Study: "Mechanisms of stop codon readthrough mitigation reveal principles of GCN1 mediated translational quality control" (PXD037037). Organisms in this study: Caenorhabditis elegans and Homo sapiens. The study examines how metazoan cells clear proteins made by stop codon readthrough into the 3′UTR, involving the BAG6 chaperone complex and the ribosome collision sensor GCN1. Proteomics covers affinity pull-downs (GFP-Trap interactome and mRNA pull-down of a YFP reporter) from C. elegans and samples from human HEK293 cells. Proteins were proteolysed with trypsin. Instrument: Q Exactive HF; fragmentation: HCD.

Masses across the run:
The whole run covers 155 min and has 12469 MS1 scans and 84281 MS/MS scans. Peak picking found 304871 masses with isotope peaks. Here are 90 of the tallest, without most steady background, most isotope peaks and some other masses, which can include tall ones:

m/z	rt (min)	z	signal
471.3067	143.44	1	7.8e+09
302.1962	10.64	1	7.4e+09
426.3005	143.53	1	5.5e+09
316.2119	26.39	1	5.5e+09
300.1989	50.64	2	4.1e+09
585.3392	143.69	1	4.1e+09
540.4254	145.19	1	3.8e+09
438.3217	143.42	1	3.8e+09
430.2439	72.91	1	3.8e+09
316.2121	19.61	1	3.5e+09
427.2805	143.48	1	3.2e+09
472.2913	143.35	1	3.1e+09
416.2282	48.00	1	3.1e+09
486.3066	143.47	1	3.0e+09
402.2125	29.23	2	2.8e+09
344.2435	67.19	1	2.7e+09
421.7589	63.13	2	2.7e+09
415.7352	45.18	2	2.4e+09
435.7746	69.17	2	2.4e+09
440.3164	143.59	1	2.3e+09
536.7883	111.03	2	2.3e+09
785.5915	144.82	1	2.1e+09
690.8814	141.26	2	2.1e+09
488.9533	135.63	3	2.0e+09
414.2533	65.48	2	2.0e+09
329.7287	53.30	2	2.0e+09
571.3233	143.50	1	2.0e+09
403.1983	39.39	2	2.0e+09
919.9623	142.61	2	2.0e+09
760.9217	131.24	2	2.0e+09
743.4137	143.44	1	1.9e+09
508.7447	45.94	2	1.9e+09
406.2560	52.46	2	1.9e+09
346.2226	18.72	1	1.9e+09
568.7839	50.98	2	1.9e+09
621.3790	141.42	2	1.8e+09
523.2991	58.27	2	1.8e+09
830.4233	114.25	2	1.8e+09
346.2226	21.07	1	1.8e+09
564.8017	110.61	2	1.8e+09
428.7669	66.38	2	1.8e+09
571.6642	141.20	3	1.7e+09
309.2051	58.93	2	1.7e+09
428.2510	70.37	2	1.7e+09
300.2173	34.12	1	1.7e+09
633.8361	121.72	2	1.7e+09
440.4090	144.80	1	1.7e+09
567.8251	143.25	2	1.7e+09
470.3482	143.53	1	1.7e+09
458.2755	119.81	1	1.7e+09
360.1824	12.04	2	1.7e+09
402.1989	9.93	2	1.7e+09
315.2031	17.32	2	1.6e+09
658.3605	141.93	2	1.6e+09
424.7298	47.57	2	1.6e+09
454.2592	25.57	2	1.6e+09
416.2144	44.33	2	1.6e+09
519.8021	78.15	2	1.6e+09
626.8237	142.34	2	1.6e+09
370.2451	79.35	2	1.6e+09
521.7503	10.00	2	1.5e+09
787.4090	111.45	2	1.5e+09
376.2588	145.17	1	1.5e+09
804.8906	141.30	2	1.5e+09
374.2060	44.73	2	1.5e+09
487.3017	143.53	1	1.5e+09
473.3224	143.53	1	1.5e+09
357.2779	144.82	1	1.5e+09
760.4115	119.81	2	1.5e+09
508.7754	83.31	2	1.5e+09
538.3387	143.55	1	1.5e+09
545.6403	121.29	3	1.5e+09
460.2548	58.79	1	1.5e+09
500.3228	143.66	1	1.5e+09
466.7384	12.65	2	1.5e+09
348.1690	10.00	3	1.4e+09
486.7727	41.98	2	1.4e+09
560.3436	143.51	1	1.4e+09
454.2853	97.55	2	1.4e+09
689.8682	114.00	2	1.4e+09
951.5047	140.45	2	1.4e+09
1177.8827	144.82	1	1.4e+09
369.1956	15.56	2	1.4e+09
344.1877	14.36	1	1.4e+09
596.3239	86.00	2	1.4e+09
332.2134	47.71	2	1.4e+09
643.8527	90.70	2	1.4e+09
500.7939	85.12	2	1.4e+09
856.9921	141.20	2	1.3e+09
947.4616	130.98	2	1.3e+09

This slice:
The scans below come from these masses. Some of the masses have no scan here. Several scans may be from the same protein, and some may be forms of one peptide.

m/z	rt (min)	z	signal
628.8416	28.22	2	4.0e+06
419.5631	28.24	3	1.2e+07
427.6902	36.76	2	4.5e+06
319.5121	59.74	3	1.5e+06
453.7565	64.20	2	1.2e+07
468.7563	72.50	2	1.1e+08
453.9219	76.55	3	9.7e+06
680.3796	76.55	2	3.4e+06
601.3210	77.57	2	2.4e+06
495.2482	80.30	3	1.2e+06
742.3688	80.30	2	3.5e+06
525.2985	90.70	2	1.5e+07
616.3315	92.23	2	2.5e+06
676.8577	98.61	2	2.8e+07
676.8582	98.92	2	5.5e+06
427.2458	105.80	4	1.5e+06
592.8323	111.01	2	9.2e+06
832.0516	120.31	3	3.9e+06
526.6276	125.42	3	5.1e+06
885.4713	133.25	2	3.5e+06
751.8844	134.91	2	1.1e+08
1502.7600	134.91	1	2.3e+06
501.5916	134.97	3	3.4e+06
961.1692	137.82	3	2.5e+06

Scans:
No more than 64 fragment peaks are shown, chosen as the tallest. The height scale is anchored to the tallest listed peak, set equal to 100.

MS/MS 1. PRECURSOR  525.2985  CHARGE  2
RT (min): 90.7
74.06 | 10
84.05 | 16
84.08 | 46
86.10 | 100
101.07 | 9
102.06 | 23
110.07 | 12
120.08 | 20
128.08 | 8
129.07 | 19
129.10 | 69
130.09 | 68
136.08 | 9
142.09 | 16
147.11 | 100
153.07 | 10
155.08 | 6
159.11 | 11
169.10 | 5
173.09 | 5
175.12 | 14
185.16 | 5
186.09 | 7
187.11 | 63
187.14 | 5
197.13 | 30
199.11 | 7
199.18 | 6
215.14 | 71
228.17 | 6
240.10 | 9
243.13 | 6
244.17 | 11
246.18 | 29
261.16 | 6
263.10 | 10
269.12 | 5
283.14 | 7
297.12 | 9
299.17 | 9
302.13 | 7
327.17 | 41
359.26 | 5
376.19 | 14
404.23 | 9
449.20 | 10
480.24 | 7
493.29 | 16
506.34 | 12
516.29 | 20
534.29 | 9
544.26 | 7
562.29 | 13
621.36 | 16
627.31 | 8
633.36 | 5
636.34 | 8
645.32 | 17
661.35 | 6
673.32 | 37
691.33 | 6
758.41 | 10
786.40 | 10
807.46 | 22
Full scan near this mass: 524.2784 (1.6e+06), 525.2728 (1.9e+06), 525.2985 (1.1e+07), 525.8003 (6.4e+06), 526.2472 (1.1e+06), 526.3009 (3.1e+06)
Candidates, best first:
- EIK[Carboxymethyl]DFLVK - moderate
Labelled peaks:
ion	m/z
y_1	147.11
imm(L/I)	86.10
a_2	215.14
y_1-18	129.10
y_1-17	130.09
imm(K-17)	84.08
b_5-18	673.32
y_2	246.18
a_1	102.06
y_6	807.46
precursor-18^2	516.29
imm(F)	120.08
y_5	621.36
imm(E-18)	84.05
int DFL	376.19
int IK[Carboxymethyl]DF	562.29
y_4	506.34
b_6-18	786.40
int K[Carboxymethyl]DF	449.20
int DF	263.10
y_6^2	404.23
b_4	544.26
int K[Carboxymethyl]D	302.13
b_2	243.13
b_5	691.33
int FL	261.16
y_2-18	228.17
y_3	359.26

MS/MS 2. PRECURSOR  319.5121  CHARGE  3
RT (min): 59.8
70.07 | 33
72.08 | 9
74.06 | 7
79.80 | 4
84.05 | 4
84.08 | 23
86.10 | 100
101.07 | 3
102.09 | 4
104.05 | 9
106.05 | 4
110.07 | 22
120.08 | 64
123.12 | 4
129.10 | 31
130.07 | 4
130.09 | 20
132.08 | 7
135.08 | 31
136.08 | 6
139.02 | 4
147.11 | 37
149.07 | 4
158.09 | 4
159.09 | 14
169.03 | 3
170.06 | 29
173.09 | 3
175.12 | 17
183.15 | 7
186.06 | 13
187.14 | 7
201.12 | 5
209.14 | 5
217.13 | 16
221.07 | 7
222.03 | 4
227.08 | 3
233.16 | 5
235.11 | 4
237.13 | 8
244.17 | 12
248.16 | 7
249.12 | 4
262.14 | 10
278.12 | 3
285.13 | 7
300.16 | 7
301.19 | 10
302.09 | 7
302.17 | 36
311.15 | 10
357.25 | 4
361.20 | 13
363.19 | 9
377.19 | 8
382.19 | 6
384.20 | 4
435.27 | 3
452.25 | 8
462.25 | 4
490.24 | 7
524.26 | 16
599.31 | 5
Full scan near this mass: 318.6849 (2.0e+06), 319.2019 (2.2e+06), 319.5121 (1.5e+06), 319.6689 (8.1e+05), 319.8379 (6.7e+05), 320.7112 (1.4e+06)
Candidates, best first:
- LPFHVTN[Deamidated]K - very high
Labelled peaks:
ion	m/z
imm(L/I)	86.10
imm(F)	120.08
y_1	147.11
imm(P)	70.07
y_1-18	129.10
imm(K-17)	84.08
imm(H)	110.07
y_1-17	130.09
y_2	262.14
y_3	363.19
imm(V)	72.08
int HV	237.13
a_2	183.15
int FH	285.13
y_5^2	300.16
y_1^2	74.06
int PFH	382.19
int HV-28	209.14
int VT	201.12
y_5	599.31
int FHV	384.20
y_4	462.25
y_3-18^2	173.09

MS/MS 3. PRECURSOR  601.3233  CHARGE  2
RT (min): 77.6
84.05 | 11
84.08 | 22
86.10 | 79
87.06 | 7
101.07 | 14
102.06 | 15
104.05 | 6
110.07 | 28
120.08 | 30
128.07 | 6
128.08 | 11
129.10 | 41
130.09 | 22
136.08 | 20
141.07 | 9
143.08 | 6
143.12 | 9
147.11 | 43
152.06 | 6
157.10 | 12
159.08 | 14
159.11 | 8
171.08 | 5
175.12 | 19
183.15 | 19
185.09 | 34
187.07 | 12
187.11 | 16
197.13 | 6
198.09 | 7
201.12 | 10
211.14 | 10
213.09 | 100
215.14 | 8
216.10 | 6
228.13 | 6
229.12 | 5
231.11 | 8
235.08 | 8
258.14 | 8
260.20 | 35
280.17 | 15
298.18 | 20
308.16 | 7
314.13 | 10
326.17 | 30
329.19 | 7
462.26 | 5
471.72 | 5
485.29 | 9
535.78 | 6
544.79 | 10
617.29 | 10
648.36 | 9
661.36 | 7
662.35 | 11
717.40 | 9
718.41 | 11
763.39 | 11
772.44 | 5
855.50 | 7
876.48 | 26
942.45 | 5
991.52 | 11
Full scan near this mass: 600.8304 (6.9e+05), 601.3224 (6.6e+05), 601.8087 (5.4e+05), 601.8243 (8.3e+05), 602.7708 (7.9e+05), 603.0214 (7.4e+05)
Candidates, best first:
- LPDTITQ[Deamidated]GDLK - moderate
Labelled peaks:
ion	m/z
imm(L/I)	86.10
y_1	147.11
y_1-18	129.10
y_2	260.20
b_3	326.17
y_8	876.48
imm(K-17)	84.08
y_1-17	130.09
a_3	298.18
a_2	183.15
int PDT	314.13
b_2	211.14
b_3-18	308.16
b_9	942.45

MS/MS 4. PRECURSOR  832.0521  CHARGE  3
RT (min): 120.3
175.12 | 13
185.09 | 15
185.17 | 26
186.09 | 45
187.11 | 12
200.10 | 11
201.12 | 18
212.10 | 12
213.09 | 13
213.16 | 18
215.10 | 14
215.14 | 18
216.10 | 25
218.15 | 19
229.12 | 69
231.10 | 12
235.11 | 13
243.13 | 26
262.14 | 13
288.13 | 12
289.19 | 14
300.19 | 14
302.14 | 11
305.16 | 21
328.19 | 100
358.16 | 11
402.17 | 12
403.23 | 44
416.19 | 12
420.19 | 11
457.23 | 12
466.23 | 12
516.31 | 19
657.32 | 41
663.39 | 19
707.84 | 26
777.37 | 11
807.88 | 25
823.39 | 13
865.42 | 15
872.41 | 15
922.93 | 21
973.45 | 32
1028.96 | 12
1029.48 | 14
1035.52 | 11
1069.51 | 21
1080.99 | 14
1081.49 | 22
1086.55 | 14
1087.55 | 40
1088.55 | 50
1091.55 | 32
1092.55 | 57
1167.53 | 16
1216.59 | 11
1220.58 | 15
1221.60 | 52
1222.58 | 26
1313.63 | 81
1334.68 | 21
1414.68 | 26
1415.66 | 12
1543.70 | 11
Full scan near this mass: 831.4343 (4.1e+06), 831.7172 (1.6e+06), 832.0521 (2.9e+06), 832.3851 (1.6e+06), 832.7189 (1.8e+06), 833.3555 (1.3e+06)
Candidates, best first:
- GGAFSQTTEAETPFGFGRGEGFDK selected as M+1 - very high
Labelled peaks:
ion	m/z
y_12	1313.63
b_3	186.09
y_12^2	657.32
y_18^2	973.45
y_13^2	707.84
y_13	1414.68
y_15^2	807.88
y_20^2 iso1	1081.49
y_17^2	922.93
y_10	1069.51
y_16^2	872.41
y_8	865.42
y_20^2	1080.99
y_2	262.14
y_4	466.23
y_19-17^2	1028.96
int TEA	302.14
y_14	1543.70
y_11	1216.59
b_5	420.19

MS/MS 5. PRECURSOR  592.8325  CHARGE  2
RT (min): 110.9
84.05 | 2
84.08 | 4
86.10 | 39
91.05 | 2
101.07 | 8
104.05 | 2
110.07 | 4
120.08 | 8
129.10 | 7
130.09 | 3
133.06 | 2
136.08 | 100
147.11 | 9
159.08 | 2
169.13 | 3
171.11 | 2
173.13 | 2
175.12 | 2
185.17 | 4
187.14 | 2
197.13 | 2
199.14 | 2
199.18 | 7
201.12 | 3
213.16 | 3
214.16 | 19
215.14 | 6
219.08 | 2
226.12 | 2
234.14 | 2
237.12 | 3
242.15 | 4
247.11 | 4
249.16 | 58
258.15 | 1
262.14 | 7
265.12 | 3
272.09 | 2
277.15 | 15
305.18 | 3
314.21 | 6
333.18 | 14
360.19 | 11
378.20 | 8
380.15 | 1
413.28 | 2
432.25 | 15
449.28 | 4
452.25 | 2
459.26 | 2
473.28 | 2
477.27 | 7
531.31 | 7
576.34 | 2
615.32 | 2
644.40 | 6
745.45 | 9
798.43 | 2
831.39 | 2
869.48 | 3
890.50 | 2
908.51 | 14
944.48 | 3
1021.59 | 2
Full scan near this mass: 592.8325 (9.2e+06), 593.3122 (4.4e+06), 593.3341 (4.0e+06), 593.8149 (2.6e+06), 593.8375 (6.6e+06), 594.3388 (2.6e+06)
Candidates, best first:
- YLYTLVVADK - very high
Labelled peaks:
ion	m/z
imm(Y)	136.08
a_2	249.16
imm(L/I)	86.10
b_2	277.15
y_4	432.25
y_3	333.18
y_8	908.51
int LYT-18	360.19
y_7	745.45
y_1	147.11
int LYT	378.20
y_2	262.14
int YTLV	477.27
y_1-18	129.10
y_5	531.31
int TL	215.14
y_6	644.40
int TLV	314.21
int LV-28	185.17
imm(K-17)	84.08
int YT-18	247.11
int YT	265.12
int YT-28	237.12
int LV	213.16
y_1-17	130.09
int VV	199.14
int TL-28	187.14
int TLVV	413.28
int TL-18	197.13
y_9	1021.59
y_8-18	890.50
int VA	171.11

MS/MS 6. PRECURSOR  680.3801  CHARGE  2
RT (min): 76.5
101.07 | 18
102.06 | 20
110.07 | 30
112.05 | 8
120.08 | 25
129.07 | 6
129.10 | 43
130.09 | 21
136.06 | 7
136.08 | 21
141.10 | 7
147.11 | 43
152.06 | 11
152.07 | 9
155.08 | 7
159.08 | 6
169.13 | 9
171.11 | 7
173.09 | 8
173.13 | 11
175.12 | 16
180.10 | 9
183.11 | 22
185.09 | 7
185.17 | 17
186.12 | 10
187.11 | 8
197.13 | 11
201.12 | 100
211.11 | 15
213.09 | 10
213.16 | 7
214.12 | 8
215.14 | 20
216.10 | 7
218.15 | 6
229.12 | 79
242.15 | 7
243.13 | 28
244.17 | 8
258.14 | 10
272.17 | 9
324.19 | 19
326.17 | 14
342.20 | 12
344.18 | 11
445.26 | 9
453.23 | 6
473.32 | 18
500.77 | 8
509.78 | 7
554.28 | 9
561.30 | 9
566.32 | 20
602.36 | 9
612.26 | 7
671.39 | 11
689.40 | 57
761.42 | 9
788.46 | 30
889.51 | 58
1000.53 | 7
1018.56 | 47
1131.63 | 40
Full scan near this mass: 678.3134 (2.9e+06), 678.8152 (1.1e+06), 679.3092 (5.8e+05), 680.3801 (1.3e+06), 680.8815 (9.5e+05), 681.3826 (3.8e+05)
Candidates, best first:
- EVLETVSEGLRK - very high
Labelled peaks:
ion	m/z
a_2	201.12
b_2	229.12
y_8	889.51
y_6	689.40
y_9	1018.56
y_1-18	129.10
y_1	147.11
y_10	1131.63
y_7	788.46
int LE	243.13
y_1-17	130.09
int LE-28	215.14
y_10^2	566.32
a_1	102.06
b_3-18	324.19
y_4	473.32
int VL-28	185.17
b_2-18	211.11
int LET-18	326.17
b_3	342.20
int LET	344.18
y_6-18	671.39
y_5	602.36
b_5-18	554.28
y_8^2	445.26
int VS	187.11
y_9-18^2	500.77
y_9-18	1000.53
int VL	213.16
int GL	171.11
y_9^2	509.78
b_4-18	453.23

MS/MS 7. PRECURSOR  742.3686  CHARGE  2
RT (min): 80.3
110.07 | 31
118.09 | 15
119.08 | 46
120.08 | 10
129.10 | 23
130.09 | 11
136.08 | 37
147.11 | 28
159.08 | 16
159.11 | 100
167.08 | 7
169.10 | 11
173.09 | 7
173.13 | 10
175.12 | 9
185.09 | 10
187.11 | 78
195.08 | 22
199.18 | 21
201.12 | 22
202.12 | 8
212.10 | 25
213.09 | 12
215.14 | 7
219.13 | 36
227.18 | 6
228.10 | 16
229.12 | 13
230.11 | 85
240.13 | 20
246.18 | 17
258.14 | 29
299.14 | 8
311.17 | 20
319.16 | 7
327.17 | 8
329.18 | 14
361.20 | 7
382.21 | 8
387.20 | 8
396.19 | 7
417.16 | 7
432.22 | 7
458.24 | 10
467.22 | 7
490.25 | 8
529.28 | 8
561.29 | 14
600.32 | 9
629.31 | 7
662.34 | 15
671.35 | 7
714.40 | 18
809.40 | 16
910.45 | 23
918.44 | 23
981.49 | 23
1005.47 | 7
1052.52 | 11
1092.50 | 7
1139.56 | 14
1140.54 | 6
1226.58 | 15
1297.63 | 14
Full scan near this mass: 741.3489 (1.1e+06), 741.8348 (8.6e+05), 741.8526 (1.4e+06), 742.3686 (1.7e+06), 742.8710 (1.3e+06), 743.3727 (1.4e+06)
Candidates, best first:
- SVASSAATFTAEDVK - very high
Labelled peaks:
ion	m/z
a_2	159.11
int SAA	230.11
b_2	187.11
b_3	258.14
y_1	147.11
int SAA-18	212.10
y_8	910.45
y_1-18	129.10
y_9	981.49
b_3-18	240.13
y_2	246.18
int AS	159.08
y_7	809.40
y_6	662.34
y_12	1226.58
y_5	561.29
y_11	1139.56
y_13	1297.63
y_1-17	130.09
y_10	1052.52
b_2-18	169.10
imm(F)	120.08
y_4	490.25
b_4-18	327.17
int AT	173.09
int TAED	417.16

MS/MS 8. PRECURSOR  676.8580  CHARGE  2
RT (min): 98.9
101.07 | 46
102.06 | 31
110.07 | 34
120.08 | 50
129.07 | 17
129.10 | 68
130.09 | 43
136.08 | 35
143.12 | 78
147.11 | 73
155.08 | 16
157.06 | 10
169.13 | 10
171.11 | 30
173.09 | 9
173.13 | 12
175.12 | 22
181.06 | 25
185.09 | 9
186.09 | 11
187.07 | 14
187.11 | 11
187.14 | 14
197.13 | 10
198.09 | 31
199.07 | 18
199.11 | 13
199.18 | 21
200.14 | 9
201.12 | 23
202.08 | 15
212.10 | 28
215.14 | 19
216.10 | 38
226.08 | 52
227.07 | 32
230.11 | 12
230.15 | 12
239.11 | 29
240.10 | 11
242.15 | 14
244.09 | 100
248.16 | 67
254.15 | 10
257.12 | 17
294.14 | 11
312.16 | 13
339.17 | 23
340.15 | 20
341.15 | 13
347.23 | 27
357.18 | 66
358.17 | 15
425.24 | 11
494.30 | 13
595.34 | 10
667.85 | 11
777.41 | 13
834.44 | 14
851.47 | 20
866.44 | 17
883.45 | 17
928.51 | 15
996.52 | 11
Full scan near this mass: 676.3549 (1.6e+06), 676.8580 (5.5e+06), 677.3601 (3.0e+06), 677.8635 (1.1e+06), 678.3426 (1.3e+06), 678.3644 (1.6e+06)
Candidates, best first:
- VEQLAGERHGTR - very low
Labelled peaks:
ion	m/z
b_3	357.18
imm(Q)	101.07
imm(H)	110.07
imm(E)	102.06
b_3-18	339.17
a_2	201.12
y_1	175.12
b_3-17	340.15
b_8-17	866.44
b_8	883.45
precursor-18^2	667.85
y_9	996.52

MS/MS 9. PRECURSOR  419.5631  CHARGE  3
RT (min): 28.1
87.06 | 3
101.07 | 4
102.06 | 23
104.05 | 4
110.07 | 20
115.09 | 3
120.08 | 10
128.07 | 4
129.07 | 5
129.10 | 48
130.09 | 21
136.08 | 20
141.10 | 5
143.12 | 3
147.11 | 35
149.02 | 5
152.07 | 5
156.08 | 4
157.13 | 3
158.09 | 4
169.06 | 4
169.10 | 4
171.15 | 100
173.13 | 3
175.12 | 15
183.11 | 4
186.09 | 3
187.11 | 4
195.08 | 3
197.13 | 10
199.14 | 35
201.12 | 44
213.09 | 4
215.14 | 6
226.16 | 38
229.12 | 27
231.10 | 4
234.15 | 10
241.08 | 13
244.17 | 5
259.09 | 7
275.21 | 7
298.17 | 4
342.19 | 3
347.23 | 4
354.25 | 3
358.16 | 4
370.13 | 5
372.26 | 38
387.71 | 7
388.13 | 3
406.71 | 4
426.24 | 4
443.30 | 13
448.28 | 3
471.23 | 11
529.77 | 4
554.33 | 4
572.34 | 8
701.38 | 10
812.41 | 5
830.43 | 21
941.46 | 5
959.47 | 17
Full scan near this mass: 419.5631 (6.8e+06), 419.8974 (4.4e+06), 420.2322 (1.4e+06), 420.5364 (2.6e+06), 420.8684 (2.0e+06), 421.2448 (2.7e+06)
Candidates, best first:
- VVVEEEEAPKK - very high
Labelled peaks:
ion	m/z
a_2	171.15
y_1-18	129.10
int VE-28	201.12
int PK	226.16
y_3	372.26
b_2	199.14
y_1	147.11
int VE	229.12
imm(E)	102.06
y_7	830.43
y_1-17	130.09
y_8	959.47
y_4	443.30
int EE-18	241.08
y_8-18^2	471.23
y_6	701.38
y_5	572.34
int EE	259.09
y_2	275.21
y_7-18	812.41
y_8-18	941.46
int AP-28	141.10
int EEE-18	370.13
int AP	169.10
int EE-28	231.10
y_5-18	554.33
y_9^2	529.77
y_7-18^2	406.71
int VEE	358.16
y_3-18	354.25
int EEE	388.13
y_6-18^2	342.19

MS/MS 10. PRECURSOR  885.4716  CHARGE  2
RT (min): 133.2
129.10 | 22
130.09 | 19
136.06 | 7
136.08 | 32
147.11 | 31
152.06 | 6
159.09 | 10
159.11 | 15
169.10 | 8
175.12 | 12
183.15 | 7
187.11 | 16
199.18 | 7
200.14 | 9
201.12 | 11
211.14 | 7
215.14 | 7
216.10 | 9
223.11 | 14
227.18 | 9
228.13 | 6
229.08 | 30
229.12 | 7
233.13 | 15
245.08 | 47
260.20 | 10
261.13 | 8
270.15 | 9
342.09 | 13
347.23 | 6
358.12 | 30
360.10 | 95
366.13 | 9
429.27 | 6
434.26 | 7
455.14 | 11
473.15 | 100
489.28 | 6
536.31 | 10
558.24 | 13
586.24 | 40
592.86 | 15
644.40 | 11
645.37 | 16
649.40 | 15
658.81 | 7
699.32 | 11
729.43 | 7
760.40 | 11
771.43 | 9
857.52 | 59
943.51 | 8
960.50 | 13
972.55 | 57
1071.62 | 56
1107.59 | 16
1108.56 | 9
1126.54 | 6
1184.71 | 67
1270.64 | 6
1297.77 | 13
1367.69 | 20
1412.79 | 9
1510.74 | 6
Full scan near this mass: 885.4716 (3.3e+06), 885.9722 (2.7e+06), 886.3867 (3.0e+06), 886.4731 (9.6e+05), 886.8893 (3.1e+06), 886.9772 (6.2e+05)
Candidates, best first:
- [Acetyl]-ADEDILVDGRPLSSLK - very high
Labelled peaks:
ion	m/z
b_4	473.15
int DED	360.10
y_11	1184.71
y_8	857.52
y_9	972.55
y_10	1071.62
int DE	245.08
b_5	586.24
y_1	147.11
b_2	229.08
b_3	358.12
y_1-18	129.10
y_1-17	130.09
y_12^2	649.40
y_11^2	592.86
int DED-18	342.09
y_12	1297.77
a_5	558.24
b_6	699.32
y_6	644.40
b_4-18	455.14
int LS	201.12
y_10^2	536.31
y_2	260.20
y_14^2	771.43
int IL	227.18
y_4	434.26
int DI	229.12
int PL	211.14
int IL-28	199.18
int PL-28	183.15
y_8^2	429.27
b_10	1126.54
y_3	347.23
b_14	1510.74

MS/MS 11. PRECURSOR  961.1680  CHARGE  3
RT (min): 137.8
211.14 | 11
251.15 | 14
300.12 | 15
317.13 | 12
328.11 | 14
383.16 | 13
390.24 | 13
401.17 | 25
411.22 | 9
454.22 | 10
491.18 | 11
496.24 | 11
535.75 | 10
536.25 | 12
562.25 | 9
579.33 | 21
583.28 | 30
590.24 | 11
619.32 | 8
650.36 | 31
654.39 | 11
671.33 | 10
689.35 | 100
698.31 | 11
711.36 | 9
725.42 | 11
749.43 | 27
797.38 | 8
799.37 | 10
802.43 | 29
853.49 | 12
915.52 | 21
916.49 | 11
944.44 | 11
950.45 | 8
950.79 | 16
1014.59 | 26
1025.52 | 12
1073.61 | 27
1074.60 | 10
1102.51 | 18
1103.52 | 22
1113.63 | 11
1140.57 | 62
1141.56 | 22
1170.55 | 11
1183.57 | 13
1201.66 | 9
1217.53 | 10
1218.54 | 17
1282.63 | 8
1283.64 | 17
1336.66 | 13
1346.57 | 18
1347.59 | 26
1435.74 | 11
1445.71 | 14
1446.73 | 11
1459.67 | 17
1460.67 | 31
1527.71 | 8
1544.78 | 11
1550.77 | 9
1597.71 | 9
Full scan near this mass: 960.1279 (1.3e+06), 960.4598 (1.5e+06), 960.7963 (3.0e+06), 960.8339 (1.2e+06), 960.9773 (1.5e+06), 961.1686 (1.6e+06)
Candidates, best first:
- LREALAAQGDDPVVDEQNPIVAGYLAR selected as M+1 - very high
Labelled peaks:
ion	m/z
b_11	1140.57
y_6	650.36
y_7	749.43
y_10	1073.61
y_5	579.33
y_13	1445.71
int DDP	328.11
b_13	1336.66
b_10	1025.52
b_8	853.49
b_14	1435.74
b_6	654.39
b_7	725.42
y_14	1544.78
y_11	1201.66
int DPVV	411.22
b_15	1550.77
b_12^2	619.32

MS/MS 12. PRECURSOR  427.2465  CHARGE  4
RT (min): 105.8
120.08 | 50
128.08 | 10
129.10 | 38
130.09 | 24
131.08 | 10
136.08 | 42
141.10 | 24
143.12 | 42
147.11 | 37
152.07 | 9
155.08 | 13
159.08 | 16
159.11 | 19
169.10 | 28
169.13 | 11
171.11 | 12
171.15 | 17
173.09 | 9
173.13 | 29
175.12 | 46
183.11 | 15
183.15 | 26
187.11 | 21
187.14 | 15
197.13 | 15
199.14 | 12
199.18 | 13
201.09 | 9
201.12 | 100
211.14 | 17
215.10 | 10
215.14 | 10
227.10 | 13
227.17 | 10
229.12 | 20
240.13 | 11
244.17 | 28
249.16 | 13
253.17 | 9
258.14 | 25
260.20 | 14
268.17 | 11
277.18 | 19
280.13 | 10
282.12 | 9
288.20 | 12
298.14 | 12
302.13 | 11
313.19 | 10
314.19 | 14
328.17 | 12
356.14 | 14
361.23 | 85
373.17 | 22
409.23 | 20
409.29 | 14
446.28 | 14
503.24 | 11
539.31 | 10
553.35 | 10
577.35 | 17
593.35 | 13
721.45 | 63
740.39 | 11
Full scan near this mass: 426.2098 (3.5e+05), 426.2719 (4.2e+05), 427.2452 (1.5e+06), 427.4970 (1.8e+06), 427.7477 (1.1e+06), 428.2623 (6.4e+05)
Candidates, best first:
- ASVDIESLGIPAHLRK - high
Labelled peaks:
ion	m/z
y_6^2	361.23
y_6	721.45
y_1-18	129.10
y_1	147.11
b_3	258.14
y_1-17	130.09
b_4	373.17
y_4^2	277.18
b_2	159.08
y_8^2	446.28
int GIP	268.17
int SVD	302.13
b_3-18	240.13
a_2	131.08
y_4	553.35

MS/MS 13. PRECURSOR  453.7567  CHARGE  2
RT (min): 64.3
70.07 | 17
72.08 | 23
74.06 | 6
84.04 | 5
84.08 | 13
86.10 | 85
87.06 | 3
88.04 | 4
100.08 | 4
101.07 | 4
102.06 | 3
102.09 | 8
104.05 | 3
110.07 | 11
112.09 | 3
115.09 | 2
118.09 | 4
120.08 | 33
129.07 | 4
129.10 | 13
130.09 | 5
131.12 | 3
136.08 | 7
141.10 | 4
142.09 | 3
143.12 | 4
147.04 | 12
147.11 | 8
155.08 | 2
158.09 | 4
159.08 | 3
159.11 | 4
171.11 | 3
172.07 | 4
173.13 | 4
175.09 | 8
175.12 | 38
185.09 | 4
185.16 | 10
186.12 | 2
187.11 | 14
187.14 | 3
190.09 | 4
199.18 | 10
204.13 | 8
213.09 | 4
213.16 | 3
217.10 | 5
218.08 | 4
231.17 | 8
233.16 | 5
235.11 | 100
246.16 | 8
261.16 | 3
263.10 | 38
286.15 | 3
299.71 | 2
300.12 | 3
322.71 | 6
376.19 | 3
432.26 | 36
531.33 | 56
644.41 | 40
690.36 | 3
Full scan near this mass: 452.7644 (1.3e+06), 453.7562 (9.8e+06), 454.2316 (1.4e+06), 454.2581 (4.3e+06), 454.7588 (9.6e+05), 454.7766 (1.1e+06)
Candidates, best first:
- DFLVK[Carboxymethyl]AR - moderate
Labelled peaks:
ion	m/z
a_2	235.11
imm(L/I)	86.10
y_4	531.33
y_5	644.41
b_2	263.10
y_1	175.12
y_3	432.26
imm(F)	120.08
imm(V)	72.08
int LV-28	185.16
y_2	246.16
y_5^2	322.71
int FL-28	233.16
a_1	88.04
y_1-17	158.09
b_3	376.19
int LV	213.16
imm(R-17)	112.09
int FL	261.16

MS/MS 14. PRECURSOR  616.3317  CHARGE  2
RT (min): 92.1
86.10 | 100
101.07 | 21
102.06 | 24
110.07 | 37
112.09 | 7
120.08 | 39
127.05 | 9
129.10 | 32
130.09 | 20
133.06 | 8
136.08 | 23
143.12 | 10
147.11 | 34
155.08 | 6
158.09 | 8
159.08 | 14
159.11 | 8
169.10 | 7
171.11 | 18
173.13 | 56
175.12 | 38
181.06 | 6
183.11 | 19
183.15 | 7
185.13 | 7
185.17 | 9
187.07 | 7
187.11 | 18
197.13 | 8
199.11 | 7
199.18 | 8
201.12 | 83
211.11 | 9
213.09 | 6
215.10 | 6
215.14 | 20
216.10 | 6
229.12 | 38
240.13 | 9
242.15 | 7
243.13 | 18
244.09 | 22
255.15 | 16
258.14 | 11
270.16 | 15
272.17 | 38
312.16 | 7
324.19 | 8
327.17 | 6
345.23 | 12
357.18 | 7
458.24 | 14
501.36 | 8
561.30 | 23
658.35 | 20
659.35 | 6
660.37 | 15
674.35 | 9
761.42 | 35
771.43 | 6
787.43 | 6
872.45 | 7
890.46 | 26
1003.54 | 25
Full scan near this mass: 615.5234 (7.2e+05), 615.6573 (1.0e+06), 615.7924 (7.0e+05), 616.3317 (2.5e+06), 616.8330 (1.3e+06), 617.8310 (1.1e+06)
Against scan 6, this peptide measures about 128.10 Da lighter. The peaks in common include that scan's b_2. Moved by the same mass: scan 6's y_4 to 345.23 (y_3 here), y_6 to 561.30 (y_5 here), y_7 to 660.37 (y_6 here), y_8 to 761.42 (y_7 here), y_9 to 890.46 (y_8 here).
Candidates, best first:
- EVLETVSEGLR - very high
Labelled peaks:
ion	m/z
imm(L/I)	86.10
a_2	201.12
y_1	175.12
b_2	229.12
y_7	761.42
y_8	890.46
y_9	1003.54
a_1	102.06
y_5	561.30
y_6	660.37
y_3	345.23
b_2-18	211.11
b_3-18	324.19
y_1-17	158.09
imm(R-17)	112.09
y_8-18	872.45

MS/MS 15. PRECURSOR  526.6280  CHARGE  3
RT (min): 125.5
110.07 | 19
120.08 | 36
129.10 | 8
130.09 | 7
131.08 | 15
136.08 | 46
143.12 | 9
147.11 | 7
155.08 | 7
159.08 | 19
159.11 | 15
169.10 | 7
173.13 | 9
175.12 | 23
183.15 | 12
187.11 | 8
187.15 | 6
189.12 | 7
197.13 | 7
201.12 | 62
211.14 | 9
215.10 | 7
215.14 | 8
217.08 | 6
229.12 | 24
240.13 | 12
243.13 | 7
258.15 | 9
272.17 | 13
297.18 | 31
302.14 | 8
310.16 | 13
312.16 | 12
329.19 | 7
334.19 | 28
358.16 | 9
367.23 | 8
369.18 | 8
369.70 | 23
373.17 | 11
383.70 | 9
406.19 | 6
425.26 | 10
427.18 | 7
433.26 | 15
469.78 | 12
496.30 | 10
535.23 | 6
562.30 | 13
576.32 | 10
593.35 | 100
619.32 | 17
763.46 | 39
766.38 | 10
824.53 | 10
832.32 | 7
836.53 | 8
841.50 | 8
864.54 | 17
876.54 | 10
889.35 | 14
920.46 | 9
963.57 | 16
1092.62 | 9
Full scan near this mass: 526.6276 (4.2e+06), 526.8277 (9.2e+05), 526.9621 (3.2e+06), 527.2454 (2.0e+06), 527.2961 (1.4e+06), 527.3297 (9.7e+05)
Against scan 12, this peptide measures about 128.09 Da lighter. Recurring here: scan 12's b_2, b_3 and b_4. Moved by the same mass, divided by the ion's charge: that scan's y_4 to 425.26 (y_3 here), y_6 to 593.35 (y_5 here), y_6^2 to 297.18 (y_5^2 here).
Candidates, best first:
- ASVDIESLGIPAHLR - very high
Labelled peaks:
ion	m/z
y_5	593.35
y_7	763.46
y_5^2	297.18
y_1	175.12
imm(H)	110.07
b_2	159.08
y_9	963.57
a_2	131.08
b_3-18	240.13
b_4	373.17
y_8	876.54
y_3	425.26
y_4	496.30
y_5-17	576.32
int DIE	358.16
b_3	258.15
y_10	1092.62
int SVD	302.14

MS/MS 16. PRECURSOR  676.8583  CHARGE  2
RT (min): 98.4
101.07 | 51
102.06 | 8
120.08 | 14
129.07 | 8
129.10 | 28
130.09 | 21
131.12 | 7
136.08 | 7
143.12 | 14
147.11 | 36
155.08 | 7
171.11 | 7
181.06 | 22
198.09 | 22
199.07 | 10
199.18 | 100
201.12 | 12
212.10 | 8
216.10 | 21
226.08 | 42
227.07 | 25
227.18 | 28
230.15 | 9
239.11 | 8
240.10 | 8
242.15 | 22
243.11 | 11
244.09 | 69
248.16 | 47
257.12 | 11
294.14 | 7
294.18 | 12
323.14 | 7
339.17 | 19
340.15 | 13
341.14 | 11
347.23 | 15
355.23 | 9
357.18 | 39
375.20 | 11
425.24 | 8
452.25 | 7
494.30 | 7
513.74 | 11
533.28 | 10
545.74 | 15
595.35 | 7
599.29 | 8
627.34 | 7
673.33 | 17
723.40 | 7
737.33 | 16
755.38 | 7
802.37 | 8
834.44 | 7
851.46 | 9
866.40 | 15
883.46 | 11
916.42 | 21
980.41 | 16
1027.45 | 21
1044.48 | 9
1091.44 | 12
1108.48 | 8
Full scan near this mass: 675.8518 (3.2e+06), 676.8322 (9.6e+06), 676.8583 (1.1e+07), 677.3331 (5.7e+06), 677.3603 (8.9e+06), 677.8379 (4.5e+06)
Candidates, best first: no peptide assigned

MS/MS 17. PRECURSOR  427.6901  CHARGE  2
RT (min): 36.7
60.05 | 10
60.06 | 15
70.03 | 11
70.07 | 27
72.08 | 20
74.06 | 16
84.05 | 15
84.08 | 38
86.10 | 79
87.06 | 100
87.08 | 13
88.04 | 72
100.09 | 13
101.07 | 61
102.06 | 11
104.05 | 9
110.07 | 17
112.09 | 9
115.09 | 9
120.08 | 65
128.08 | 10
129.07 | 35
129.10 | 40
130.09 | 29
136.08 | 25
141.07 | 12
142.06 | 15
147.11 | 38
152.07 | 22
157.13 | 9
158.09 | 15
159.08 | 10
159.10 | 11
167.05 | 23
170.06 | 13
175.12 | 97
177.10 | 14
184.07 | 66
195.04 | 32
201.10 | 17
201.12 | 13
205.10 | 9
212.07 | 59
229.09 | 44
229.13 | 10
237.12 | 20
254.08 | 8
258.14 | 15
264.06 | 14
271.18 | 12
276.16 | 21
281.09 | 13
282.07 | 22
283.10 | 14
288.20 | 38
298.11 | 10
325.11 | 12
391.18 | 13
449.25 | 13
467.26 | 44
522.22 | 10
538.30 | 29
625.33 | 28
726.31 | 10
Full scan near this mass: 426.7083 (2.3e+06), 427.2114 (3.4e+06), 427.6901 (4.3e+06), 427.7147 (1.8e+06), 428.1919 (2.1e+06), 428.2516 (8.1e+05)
Candidates, best first:
- GAGFMDEK - very high
Labelled peaks:
ion	m/z
imm(D)	88.04
imm(F)	120.08
a_2	101.07
y_1-18	129.10
y_1	147.11
imm(K-17)	84.08
b_2	129.07
y_1-17	130.09
y_2	276.16
imm(E-18)	84.05
a_3	158.09
y_2-18	258.14
y_3	391.18
imm(E)	102.06
y_4	522.22
y_6	726.31
imm(M)	104.05

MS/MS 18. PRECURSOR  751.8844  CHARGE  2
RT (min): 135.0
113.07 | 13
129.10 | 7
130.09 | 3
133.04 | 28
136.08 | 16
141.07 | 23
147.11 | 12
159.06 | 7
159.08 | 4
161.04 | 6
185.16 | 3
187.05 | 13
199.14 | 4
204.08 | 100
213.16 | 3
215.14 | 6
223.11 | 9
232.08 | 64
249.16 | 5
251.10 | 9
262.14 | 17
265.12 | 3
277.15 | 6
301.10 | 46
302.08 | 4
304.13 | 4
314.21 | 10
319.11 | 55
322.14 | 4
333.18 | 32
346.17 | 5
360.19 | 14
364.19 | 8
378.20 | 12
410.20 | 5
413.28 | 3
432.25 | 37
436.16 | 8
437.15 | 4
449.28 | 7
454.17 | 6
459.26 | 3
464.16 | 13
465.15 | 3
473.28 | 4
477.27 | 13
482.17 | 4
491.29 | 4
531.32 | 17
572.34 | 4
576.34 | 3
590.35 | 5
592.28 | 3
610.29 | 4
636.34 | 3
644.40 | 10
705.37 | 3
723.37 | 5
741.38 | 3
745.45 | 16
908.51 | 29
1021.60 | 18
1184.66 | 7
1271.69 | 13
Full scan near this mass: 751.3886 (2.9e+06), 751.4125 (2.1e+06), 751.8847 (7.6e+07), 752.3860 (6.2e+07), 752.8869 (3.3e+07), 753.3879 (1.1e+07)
Relative to scan 5, the neutral mass is about 318.10 Da heavier. The peaks in common include scan 5's y_2, y_3, y_4, y_5, y_6, y_7, y_8 and y_9.
Candidates, best first:
- C[Carbamidomethyl]ASYLYTLVVADK - very high
Labelled peaks:
ion	m/z
a_2	204.08
b_2	232.08
b_3	319.11
b_3-18	301.10
y_4	432.25
y_3	333.18
y_8	908.51
a_1	133.04
int AS-18	141.07
y_9	1021.60
y_2	262.14
y_5	531.32
imm(Y)	136.08
y_7	745.45
int LYT-18	360.19
b_4-18	464.16
y_11	1271.69
int YTLV	477.27
int LYT	378.20
y_1	147.11
int TLV	314.21
y_6	644.40
int SY	251.10
int SY-28	223.11
int SYL	364.19
y_1-18	129.10
y_10	1184.66
int TL	215.14
int YL	277.15
a_4	454.17
int YL-28	249.16
int SYL-18	346.17
int ASY-18	304.13
b_4	482.17
int ASY	322.14
int VV	199.14
int AS	159.08
int LYTL	491.29
int YT	265.12
int LV	213.16
int TLVV	413.28
y_1-17	130.09
int LV-28	185.16

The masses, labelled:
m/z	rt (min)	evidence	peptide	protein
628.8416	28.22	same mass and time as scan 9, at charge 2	VVVEEEEAPKK	acin-1
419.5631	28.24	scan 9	VVVEEEEAPKK	acin-1
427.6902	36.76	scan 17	GAGFMDEK	acin-1
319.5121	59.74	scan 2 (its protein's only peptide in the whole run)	LPFHVTN[Deamidated]K	cox-7c (rests on one peptide)
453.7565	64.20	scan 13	DFLVK[Carboxymethyl]AR (uncertain)	rpl-38, if the peptide is right
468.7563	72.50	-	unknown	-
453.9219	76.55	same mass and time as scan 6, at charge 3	EVLETVSEGLRK	Receptor-mediated endocytosis 1 isoform II (Q7KFZ3)
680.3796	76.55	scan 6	EVLETVSEGLRK	Receptor-mediated endocytosis 1 isoform II (Q7KFZ3)
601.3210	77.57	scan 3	LPDTITQ[Deamidated]GDLK (uncertain)	dao-3, if the peptide is right
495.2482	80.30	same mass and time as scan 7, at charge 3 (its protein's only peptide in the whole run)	SVASSAATFTAEDVK	riok-2 (rests on one peptide)
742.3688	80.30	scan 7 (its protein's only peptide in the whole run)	SVASSAATFTAEDVK	riok-2 (rests on one peptide)
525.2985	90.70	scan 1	EIK[Carboxymethyl]DFLVK (uncertain)	rpl-38, if the peptide is right
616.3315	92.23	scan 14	EVLETVSEGLR	Receptor-mediated endocytosis 1 isoform II (Q7KFZ3)
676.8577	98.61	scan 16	unknown	-
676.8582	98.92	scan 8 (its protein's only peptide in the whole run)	VEQLAGERHGTR (only a guess)	UAP1L1, if the peptide is right (rests on one peptide)
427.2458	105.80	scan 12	ASVDIESLGIPAHLRK	glutamate synthase (NADH) (K8F7V7)
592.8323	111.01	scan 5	YLYTLVVADK	rpl-38
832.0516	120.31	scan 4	GGAFSQTTEAETPFGFGRGEGFDK selected as M+1	Receptor-mediated endocytosis 1 isoform II (Q7KFZ3)
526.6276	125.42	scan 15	ASVDIESLGIPAHLR	glutamate synthase (NADH) (K8F7V7)
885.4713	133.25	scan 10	[Acetyl]-ADEDILVDGRPLSSLK	acin-1
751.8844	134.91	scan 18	C[Carbamidomethyl]ASYLYTLVVADK	rpl-38
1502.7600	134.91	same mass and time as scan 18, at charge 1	C[Carbamidomethyl]ASYLYTLVVADK	rpl-38
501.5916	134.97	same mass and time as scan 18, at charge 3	C[Carbamidomethyl]ASYLYTLVVADK	rpl-38
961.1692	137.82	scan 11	LREALAAQGDDPVVDEQNPIVAGYLAR selected as M+1	acin-1

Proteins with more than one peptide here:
- Scans 4, 6 and 14: 3 peptides of Receptor-mediated endocytosis 1 isoform II (Q7KFZ3). These scans cover residues 296-307 and 698-721 of its 835 residues.
- Scans 5 and 18: 2 peptides of Large ribosomal subunit protein eL38 (rpl-38, O17570). These scans cover residues 38-50 of its 70 residues. Scans 1 and 13 may belong here too.
- Scans 9, 10, 11 and 17: 4 peptides of SAP domain-containing protein (acin-1, P91156). These scans cover residues 2-17, 43-69, 476-483 and 505-515 of its 580 residues.
- Scans 12 and 15: 2 peptides of glutamate synthase (NADH) (CELE_W07E11.1, K8F7V7). These scans cover residues 1659-1674 of its 2185 residues.